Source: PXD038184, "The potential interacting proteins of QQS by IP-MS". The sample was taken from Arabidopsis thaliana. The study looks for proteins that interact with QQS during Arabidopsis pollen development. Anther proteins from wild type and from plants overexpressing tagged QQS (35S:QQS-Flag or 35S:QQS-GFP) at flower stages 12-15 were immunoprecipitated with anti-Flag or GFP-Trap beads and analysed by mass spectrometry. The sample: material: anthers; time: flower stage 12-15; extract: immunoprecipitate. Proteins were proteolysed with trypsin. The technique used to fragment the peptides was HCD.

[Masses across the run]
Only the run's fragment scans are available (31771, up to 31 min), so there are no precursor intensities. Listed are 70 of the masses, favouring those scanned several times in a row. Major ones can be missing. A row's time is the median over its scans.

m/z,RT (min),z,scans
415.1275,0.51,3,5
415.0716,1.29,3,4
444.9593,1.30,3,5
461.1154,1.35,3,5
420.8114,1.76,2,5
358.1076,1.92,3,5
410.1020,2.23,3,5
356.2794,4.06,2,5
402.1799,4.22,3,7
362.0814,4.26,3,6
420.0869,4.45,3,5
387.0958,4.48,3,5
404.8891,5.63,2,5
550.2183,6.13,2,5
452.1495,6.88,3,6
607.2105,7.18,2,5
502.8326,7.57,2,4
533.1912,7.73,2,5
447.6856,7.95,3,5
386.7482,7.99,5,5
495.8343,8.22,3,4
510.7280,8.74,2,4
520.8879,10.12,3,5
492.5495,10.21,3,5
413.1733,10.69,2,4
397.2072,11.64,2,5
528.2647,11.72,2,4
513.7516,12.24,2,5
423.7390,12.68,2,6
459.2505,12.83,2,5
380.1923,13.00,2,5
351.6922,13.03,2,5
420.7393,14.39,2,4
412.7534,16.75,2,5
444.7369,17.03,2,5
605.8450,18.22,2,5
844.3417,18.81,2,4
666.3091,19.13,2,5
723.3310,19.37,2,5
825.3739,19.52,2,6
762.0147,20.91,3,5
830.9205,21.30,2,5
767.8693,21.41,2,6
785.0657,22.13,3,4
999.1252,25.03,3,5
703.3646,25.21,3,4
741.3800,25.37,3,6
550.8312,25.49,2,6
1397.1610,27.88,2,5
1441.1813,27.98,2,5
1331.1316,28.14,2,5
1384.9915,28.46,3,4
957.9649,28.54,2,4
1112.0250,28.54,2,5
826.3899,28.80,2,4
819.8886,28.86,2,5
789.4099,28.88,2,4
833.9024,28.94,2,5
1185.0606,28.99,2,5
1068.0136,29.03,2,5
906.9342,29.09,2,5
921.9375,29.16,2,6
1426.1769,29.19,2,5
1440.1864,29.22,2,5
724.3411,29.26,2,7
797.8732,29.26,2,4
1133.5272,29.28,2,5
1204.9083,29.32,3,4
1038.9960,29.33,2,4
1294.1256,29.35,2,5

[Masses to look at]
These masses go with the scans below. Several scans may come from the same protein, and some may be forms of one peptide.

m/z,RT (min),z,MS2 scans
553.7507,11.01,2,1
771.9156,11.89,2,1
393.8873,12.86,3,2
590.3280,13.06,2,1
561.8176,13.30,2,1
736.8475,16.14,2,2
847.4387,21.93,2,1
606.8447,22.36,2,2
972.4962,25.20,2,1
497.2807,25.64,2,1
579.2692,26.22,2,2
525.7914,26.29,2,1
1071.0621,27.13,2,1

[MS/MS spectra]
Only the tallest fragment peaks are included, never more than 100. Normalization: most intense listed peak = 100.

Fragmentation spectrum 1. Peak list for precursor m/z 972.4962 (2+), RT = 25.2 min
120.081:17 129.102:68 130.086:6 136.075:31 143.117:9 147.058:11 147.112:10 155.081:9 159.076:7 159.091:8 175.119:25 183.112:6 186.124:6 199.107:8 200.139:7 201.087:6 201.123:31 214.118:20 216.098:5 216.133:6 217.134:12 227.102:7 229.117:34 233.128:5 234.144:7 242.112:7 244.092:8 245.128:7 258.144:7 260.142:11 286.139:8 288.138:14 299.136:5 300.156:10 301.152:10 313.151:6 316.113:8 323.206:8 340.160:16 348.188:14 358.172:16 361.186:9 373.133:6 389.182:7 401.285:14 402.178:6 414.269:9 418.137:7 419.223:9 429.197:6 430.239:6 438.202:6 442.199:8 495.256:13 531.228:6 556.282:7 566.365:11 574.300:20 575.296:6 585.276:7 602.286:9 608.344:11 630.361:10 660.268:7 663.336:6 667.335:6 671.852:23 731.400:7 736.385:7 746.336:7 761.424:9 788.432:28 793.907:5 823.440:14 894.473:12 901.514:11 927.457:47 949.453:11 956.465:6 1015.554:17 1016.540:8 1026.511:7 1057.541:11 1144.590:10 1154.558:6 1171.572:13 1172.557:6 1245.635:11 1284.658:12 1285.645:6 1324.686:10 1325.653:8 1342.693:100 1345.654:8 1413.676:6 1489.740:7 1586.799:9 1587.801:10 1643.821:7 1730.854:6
Best match: (cam)-VGSGPFPTENLGTGGDLLR (medium)
Fragment ions: y13 1342.693, a1 129.102, int(DL) 229.117, int(DL-CO) 201.123, y8 788.432, y1 175.119, y13++ 671.852, b2 214.118, a6 574.300, y10 1015.554, immonium F 120.081, b4-H2O 340.160, b4 358.172, y3 401.285, int(PF-CO) 217.134, y12 1245.635, y9 901.514, y6 630.361, b3 301.152, y11 1144.590, y15 M+1 1587.801, y13-H2O 1324.686, b6 602.286, int(GP) 155.081, y15 1586.799, int(GDL) 286.139, y13-NH3 1325.653, int(PT) 199.107, int(EN) 244.092, int(SGPF) 389.182, y7 731.400, int(GT) 159.076, y14 1489.740, int(PF) 245.128, int(SGP) 242.112, y16 1643.821, y14-H2O++ 736.385, y17 1730.854, a2 186.124, y13-NH3++ 663.336, int(GSGP) 299.136, int(GTG) 216.098, y15++ 793.907

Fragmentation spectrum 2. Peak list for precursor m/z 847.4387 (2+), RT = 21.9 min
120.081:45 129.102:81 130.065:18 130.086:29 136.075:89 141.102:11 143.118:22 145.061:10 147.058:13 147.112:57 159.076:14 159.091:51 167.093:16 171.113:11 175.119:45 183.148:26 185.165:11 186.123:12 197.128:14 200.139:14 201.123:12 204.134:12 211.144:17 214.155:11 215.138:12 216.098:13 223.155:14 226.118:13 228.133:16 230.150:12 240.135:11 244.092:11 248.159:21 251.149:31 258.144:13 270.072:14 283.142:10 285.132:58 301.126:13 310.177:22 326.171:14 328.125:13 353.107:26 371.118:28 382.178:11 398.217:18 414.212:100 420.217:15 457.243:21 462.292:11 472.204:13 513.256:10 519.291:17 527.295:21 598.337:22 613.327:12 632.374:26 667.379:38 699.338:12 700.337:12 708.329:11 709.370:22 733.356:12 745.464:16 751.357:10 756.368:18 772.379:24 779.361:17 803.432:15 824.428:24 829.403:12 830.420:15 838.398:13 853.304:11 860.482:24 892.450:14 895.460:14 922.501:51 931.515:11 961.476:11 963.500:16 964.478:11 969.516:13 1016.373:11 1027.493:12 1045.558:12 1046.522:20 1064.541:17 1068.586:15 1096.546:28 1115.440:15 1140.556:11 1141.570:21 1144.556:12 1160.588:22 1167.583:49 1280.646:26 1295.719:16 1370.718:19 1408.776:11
Best match: IYHLAC(pam)PASPIFYK (fairly high)
Fragment ions: b3 414.212, immonium Y 136.075, y1-H2O 129.102, y1 147.112, y8 922.501, y10 1167.583, immonium F 120.081, y5 667.379, y1-NH3 130.086, y9 1096.546, b6 772.379, y2 310.177, y12++ 709.370, b5 598.337, y3 457.243, b4 527.295, b9 1027.493

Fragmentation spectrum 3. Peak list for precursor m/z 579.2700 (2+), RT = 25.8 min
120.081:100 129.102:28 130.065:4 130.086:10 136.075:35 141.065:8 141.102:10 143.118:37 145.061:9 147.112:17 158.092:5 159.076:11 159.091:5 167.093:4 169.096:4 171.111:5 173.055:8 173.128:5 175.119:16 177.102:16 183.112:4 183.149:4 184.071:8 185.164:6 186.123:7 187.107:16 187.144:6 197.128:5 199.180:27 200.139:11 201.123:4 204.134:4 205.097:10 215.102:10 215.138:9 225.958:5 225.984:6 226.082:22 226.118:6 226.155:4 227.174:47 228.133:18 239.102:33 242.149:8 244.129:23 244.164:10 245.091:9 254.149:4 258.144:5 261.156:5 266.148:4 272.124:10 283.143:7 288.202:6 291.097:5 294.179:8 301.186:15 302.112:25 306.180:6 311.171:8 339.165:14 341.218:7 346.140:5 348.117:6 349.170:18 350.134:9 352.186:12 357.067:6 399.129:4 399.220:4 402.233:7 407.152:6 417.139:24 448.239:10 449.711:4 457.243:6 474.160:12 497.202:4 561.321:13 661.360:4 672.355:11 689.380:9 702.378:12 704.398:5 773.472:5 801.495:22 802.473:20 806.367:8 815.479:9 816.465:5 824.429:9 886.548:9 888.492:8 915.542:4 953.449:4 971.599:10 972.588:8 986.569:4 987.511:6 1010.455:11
Best match: FGFYE(cam)YFK (medium)
Fragment ions: immonium F 120.081, immonium Y 136.075, y1-H2O 129.102, y1 147.112, a2 177.102, y7 1010.455, y1-NH3 130.086, b2 205.097, y5 806.367, y2 294.179, y3 457.243, y6 953.449, int(FYE(cam)) 497.202

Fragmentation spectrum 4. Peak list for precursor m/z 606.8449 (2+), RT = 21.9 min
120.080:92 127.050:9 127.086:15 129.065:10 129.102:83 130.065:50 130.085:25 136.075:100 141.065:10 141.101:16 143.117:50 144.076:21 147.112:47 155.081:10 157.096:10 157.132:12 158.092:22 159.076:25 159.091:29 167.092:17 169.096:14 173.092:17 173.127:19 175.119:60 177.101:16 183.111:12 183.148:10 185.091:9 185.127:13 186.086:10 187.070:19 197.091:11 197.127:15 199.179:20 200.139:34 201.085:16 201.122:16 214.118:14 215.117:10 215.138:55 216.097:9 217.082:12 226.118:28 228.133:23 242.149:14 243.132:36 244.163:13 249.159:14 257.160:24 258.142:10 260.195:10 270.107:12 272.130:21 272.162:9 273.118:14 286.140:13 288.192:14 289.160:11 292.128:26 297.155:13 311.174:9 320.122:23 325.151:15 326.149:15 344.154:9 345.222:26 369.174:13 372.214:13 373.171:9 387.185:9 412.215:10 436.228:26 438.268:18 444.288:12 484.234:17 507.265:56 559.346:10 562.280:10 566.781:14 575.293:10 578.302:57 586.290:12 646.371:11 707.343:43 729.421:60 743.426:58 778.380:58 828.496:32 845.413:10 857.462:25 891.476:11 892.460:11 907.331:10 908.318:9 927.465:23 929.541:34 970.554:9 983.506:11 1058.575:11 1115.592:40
Best match: ELINPSIE(cam)IK (low)
Fragment ions: y1-H2O 129.102, y6 743.426, a2 215.138, y1 147.112, b2 243.132, y1-NH3 130.085, y7 857.462, y6++ 372.214, y5 646.371, y4 559.346, y2 260.195, y8 970.554

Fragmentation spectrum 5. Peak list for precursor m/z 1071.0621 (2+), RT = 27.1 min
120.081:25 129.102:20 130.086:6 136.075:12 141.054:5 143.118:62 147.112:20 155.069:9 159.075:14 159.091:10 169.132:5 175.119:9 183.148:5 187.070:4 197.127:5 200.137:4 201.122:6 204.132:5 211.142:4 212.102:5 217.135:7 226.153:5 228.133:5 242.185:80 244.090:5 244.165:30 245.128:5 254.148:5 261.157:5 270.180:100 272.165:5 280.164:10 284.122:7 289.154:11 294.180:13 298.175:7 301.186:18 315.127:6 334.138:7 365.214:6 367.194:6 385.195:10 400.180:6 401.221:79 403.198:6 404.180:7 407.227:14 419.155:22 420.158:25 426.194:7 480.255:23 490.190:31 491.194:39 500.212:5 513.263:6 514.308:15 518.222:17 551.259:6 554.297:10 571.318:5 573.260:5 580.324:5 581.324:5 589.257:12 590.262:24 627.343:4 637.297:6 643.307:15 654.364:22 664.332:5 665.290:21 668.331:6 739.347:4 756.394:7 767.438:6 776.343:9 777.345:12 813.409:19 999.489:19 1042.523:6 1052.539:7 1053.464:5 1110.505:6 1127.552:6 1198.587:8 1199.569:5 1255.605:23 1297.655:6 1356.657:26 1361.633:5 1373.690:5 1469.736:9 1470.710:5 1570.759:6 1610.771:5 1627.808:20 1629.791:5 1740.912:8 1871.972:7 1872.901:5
Best match: (cam)-IVMIGTLTGAQWGLYDAFK (medium)
Fragment ions: b2 270.180, a2 242.185, b3 401.221, a1 143.118, y12 1356.657, immonium F 120.081, y11 1255.605, b6-H2O 654.364, y1 147.112, y15 1627.808, y1-H2O 129.102, y8 999.489, y7 813.409, b4 514.308, y5 643.307, int(GT) 159.075, y2 294.180, immonium Y 136.075, immonium W 159.091, y13 1469.736, y16 1740.912, y10 1198.587, int(DAF) 334.138, y6 756.394, y1-NH3 130.086, y9 1127.552, y3 365.214, b7-H2O 767.438, int(MIGT) 403.198, b5 571.318, y15-NH3 1610.771, int(DA) 187.070

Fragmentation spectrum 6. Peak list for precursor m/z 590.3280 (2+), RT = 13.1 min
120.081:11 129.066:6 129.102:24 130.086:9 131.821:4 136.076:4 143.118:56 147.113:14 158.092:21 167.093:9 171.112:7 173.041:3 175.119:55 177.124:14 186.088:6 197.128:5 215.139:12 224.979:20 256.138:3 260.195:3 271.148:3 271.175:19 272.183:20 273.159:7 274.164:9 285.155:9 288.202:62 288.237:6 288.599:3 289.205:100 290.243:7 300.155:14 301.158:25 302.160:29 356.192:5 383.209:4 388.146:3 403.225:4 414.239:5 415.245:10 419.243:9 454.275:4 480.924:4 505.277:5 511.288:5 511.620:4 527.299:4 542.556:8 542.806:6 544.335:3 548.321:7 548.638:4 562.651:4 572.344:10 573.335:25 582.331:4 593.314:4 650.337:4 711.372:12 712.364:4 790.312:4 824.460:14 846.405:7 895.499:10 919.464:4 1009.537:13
Best match: AVNALEQH(cam)IK (fairly high)
Fragment ions: a2 143.118, y1-H2O 129.102, y1 147.113, y6 824.460, y8 1009.537, y5 711.372, y7 895.499, b3 285.155, y1-NH3 130.086, b2 171.112, b4 356.192, y8++ 505.277, y3 454.275, y4 582.331, y2 260.195

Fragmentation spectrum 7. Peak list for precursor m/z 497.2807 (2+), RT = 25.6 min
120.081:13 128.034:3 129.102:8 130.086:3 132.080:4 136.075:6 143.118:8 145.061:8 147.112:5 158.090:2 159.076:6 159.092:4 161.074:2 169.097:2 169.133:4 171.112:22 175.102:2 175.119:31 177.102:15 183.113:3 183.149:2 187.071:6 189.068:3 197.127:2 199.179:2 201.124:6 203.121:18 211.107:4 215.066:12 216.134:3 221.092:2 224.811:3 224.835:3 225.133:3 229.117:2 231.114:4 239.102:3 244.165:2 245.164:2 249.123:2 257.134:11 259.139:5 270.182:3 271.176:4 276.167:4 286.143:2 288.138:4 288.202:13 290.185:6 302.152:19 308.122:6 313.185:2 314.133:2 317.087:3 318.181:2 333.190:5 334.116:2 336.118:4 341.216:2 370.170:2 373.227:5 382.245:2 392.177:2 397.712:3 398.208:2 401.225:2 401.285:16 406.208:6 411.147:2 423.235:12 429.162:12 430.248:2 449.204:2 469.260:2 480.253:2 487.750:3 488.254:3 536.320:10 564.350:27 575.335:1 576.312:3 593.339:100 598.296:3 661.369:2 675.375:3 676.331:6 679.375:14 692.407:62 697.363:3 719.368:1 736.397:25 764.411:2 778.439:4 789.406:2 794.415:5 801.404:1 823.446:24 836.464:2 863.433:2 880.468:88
Best match: IGMVGLFTR (high)
Fragment ions: y5 593.339, y8 880.468, y6 692.407, y1 175.119, y7 823.446, b2 171.112, b3 302.152, int(MV-CO) 203.121, immonium F 120.081, y3 423.235, y4 536.320, a2 143.118, y3-NH3 406.208, a4 373.227, y2-NH3 259.139, y2 276.167, int(MV) 231.114, int(GMV) 288.138, int(GM) 189.068, y6-NH3 675.375, y5-NH3 576.312, int(VGL) 270.182, int(GLF) 318.181, b4 401.225, y1-NH3 158.090, int(GM-CO) 161.074, int(FT) 249.123

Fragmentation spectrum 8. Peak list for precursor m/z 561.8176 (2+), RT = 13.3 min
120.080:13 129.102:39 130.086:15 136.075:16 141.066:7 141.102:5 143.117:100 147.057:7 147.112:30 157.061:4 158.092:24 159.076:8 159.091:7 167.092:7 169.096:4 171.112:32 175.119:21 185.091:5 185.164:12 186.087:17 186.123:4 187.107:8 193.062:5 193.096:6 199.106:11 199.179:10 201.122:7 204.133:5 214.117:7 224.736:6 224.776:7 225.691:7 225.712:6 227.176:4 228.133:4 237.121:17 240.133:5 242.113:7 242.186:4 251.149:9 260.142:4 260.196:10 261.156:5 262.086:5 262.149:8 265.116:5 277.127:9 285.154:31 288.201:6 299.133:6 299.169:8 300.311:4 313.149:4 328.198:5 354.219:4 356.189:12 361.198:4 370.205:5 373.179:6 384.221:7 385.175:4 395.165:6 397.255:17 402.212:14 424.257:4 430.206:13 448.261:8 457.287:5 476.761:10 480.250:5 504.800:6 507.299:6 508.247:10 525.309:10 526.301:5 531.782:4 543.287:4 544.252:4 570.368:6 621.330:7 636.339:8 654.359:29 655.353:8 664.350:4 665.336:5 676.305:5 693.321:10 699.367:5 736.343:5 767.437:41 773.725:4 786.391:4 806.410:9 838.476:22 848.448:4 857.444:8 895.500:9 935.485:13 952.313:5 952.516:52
Compared with scan 6, this peptide measures about 57.02 Da lighter. The peaks in common include that scan's b2, b3, b4, y1 and y2. Shifted by that mass: that scan's y3 to 397.255, y4 to 525.309, y5 to 654.359, y6 to 767.437, y7 to 838.476.
Best match: AVNALEQHIK (high)
Fragment ions: a2 143.117, y8 952.516, y6 767.437, y1-H2O 129.102, b2 171.112, b3 285.154, y1 147.112, y5 654.359, int(NA-CO) 158.092, y7 838.476, y3 397.255, int(NA) 186.087, y1-NH3 130.086, y8-NH3 935.485, b4 356.189, y8++ 476.761, y4 525.309, int(LEQH) 508.247, y2 260.196, int(HI) 251.149, y5-H2O 636.339, int(NAL) 299.169, int(VN) 214.117, y6++ 384.221, int(EQH) 395.165, y4-H2O 507.299, a4 328.198, y9++ 526.301, b9-NH3++ 480.250, int(VN-CO) 186.123, y2-H2O 242.186

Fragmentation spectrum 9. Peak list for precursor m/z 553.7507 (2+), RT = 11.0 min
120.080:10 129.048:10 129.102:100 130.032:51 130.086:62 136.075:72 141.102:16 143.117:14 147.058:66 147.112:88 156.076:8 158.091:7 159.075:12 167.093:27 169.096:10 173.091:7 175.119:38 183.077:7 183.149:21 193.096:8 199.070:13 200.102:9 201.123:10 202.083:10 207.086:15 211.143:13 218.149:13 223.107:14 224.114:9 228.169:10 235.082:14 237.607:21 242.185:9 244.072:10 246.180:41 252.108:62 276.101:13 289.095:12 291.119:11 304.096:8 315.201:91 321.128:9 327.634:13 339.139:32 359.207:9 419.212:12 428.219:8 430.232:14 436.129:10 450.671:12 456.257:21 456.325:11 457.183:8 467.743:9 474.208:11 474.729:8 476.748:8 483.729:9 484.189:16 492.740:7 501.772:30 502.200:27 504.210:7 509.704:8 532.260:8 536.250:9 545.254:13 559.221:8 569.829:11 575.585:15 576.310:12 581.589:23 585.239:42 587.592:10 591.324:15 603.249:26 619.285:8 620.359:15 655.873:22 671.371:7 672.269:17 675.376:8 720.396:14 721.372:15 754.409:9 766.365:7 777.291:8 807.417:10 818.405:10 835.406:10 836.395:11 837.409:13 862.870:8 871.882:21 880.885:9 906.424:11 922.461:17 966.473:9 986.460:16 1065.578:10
Best match: C(pam)NM(ox)QIDPAK (medium)
Fragment ions: y1-H2O 129.102, y3 315.201, y1 147.112, a1 147.058, y1-NH3 130.086, y4 430.232, y2 218.149, b2 289.095, y7 818.405, y2-NH3 201.123, b3 436.129, y7-CH4SO 754.409, y6 671.371, int(M(ox)QID) 504.210

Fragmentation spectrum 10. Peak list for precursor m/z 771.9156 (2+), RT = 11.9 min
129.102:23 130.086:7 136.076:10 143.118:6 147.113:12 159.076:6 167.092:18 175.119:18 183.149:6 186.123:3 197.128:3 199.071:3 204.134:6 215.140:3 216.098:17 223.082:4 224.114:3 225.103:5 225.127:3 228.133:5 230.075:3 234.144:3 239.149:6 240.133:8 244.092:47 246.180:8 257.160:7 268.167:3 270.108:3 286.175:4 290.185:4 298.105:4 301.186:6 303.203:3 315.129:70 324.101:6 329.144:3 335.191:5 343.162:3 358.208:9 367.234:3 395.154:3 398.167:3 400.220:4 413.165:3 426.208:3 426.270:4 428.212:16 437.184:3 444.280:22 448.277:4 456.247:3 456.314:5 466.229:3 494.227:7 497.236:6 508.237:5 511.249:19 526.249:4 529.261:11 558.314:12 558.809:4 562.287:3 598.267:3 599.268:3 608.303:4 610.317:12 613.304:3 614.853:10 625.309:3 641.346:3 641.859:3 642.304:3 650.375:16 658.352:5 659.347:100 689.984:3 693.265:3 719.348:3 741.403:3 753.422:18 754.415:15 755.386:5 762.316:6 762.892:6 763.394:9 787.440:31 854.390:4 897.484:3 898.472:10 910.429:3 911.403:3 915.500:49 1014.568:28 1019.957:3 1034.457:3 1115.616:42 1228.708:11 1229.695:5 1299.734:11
Best match: (cam)-GEALTVQKPGTQTR (low); alternatively GE(cam)ALTVQKPGTQTR (very low)
Fragment ions (top candidate): y6 659.347, b3 315.129, y8 915.500, b2 244.092, y10 1115.616, y7 787.440, y9 1014.568, b5-H2O 511.249, y1 175.119, a2 216.098, y12++ 650.375, b4 428.212, y10++ 558.314, b6-H2O 610.317, y11 1228.708, b5 529.261, y12 1299.734, y11++ 614.853, y8-NH3 898.472, p-NH3++ 763.394, int(QK) 257.160, int(GT) 159.076, int(VQ) 228.133, int(ALT) 286.175, a4 400.220, int(ALT-H2O) 268.167, int(LT-H2O) 197.128, y8-H2O 897.484, y12-NH3++ 641.859, int(LT) 215.140

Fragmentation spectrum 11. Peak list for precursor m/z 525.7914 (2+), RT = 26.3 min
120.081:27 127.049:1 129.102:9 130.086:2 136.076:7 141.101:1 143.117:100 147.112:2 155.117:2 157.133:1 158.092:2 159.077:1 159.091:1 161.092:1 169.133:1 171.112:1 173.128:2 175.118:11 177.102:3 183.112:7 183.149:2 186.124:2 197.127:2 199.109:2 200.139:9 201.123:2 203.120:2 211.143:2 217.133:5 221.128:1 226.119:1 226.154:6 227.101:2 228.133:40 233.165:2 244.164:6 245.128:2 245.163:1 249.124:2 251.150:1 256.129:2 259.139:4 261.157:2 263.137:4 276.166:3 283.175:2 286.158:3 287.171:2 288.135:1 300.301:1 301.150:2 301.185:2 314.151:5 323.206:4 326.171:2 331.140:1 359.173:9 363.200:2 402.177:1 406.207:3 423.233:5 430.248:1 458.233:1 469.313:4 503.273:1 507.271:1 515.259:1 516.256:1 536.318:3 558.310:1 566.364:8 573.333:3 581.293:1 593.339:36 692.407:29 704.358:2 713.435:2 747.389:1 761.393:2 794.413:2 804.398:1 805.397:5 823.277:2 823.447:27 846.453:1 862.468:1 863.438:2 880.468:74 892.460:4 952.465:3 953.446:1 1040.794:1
Against scan 7, this peptide measures about 57.02 Da heavier. Shared peaks include that scan's y1, y2, y3, y4, y5, y6, y7 and y8. Moved by the same mass: scan 7's b2 to 228.133, b3 to 359.173.
Best match: (cam)-IGMVGLFTR (fairly high)
Fragment ions: a1 143.117, y8 880.468, b2 228.133, y5 593.339, y6 692.407, immonium F 120.081, y7 823.447, y1 175.118, a2 200.139, b3 359.173, y3 423.233, y2-NH3 259.139, y4 536.318, y3-NH3 406.207, y2 276.166, y8-NH3 863.438, int(LF-CO) 233.165, int(LF) 261.157, y1-NH3 158.092, int(FT) 249.124, int(GMV) 288.135, b1 171.112, b5 515.259, int(FT-CO) 221.128

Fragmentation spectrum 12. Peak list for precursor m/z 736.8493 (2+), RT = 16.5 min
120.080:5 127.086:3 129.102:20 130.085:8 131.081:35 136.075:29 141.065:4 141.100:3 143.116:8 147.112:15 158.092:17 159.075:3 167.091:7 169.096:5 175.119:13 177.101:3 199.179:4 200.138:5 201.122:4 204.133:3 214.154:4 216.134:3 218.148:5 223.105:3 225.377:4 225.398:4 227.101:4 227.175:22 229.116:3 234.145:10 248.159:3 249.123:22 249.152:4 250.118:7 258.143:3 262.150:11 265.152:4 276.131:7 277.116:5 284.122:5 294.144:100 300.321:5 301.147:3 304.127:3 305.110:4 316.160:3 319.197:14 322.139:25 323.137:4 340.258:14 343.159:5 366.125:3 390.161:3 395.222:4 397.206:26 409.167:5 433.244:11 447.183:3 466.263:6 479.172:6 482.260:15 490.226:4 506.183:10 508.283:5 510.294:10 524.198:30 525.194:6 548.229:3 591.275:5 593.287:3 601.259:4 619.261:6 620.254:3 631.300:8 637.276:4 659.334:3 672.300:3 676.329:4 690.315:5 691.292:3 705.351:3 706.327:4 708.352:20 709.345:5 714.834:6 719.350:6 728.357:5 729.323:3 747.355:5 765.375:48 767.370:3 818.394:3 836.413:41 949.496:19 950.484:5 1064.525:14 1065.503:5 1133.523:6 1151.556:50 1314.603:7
Best match: (cam)-TYSDLAGPEYTAK (low)
Fragment ions: a2 294.144, y11 1151.556, y7 765.375, y8 836.413, a1 131.081, b4 524.198, immonium Y 136.075, b2 322.139, y1-H2O 129.102, y6 708.352, y9 949.496, y1 147.112, y4 482.260, y3 319.197, y10 1064.525, b4-H2O 506.183, y1-NH3 130.085, y2 218.148, b3 409.167, int(GPE) 284.122, y2-H2O 200.138, y2-NH3 201.122, b5 637.276, int(PE) 227.101, b2-H2O 304.127, b1 159.075, int(DL) 229.116, y5-H2O 593.287, y8-H2O 818.394, int(GPEY) 447.183

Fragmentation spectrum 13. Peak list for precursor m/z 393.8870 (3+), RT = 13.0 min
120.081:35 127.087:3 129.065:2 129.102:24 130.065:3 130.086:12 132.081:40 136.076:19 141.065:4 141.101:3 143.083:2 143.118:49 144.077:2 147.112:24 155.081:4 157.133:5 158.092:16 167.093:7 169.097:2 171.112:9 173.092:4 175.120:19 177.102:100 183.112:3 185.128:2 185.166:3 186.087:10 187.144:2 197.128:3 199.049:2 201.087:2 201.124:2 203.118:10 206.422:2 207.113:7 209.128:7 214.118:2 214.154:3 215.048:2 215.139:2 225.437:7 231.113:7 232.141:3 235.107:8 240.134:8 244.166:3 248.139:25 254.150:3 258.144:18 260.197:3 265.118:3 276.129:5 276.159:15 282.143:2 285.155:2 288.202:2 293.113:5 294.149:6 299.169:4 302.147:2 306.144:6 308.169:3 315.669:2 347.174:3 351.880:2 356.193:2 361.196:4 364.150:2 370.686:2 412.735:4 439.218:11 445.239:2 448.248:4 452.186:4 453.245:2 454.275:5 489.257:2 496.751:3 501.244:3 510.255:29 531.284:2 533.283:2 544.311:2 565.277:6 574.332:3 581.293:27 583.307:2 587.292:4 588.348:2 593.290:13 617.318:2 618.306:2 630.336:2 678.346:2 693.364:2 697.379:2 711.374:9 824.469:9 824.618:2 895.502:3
Same neutral mass as scan 6, in a different charge state and at about the same time. The peaks in common include scan 6's b3, b4, y1, y2, y3, y5, y6 and y7.
Best match: AVNALEQH(cam)IK (medium)
Fragment ions: a2 143.118, b6-NH3 581.293, y1 147.112, y1-H2O 129.102, y1-NH3 130.086, y5 711.374, b2 171.112, y6 824.469, y3 454.275, y7++ 448.248, int(EQH(cam)) 452.186, y6++ 412.735, y7+++ 299.169, y7 895.502, y2 260.197, b4 356.193, y5-H2O 693.364, b3 285.155

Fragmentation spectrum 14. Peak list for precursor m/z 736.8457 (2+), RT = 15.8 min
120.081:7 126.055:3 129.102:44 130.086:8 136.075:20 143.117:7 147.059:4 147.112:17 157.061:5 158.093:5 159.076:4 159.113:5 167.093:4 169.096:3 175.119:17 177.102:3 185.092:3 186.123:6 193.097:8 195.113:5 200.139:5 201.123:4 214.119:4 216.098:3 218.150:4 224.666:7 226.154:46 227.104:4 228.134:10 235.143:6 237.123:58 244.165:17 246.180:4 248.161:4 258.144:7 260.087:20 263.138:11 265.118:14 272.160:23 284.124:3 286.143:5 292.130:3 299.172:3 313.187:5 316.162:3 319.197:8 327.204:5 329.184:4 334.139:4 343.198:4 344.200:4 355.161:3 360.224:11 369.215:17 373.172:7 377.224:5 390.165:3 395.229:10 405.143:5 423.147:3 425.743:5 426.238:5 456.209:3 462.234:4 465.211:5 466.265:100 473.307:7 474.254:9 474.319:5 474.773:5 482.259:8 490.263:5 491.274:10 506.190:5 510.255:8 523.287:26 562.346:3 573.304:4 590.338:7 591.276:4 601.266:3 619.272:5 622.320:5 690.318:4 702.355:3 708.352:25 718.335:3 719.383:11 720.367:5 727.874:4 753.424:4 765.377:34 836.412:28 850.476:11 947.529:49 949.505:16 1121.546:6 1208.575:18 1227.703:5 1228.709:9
Best match: TYSD(cam)LAGPEYTAK (fairly high)
Fragment ions: a2 237.123, y1-H2O 129.102, y7 765.377, y8 836.412, y6 708.352, immonium Y 136.075, y11 1208.575, y1 147.112, y9 949.505, b2 265.118, y3 319.197, y4 482.259, y1-NH3 130.086, int(SD(cam)L) 373.172, y10 1121.546, y2-H2O 200.139, b5-H2O 619.272, b4-H2O 506.190, y2-NH3 201.123, b3-H2O 334.139, y2 218.150, int(AGPE) 355.161, int(YSD(cam)) 423.147, int(GPE) 284.124, int(PEY) 390.165

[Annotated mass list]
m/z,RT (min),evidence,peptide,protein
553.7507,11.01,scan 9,C(pam)NM(ox)QIDPAK (uncertain),"MPT3, if the peptide is right"
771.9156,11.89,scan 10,(cam)-GEALTVQKPGTQTR (uncertain),"UXS3 (or a close relative), if the peptide is right"
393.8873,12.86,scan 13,AVNALEQH(cam)IK (uncertain),"RGP2 (or a close relative), if the peptide is right"
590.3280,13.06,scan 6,AVNALEQH(cam)IK,RGP2 (or a close relative)
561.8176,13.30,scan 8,AVNALEQHIK,RGP2 (or a close relative)
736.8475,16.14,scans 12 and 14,TYSD(cam)LAGPEYTAK,MPT3
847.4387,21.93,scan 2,IYHLAC(pam)PASPIFYK,UXS3 (or a close relative)
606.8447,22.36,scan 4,ELINPSIE(cam)IK (only a guess),"UXS3 (or a close relative), if the peptide is right"
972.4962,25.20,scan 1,(cam)-VGSGPFPTENLGTGGDLLR (uncertain),"PURA, if the peptide is right"
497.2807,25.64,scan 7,IGMVGLFTR,MPT3
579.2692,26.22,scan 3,FGFYE(cam)YFK (uncertain),"MPT3, if the peptide is right"
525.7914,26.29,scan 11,(cam)-IGMVGLFTR,MPT3
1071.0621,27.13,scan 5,(cam)-IVMIGTLTGAQWGLYDAFK (uncertain),"MPT3, if the peptide is right"

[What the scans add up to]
- Scans 7, 11 and 14: 2 peptides of Mitochondrial phosphate carrier protein 3, mitochondrial (MPT3, Q9FMU6). These scans cover residues 160-172 and 319-327 of its 375 residues. Scans 3, 5, 9 and 12 may belong here too.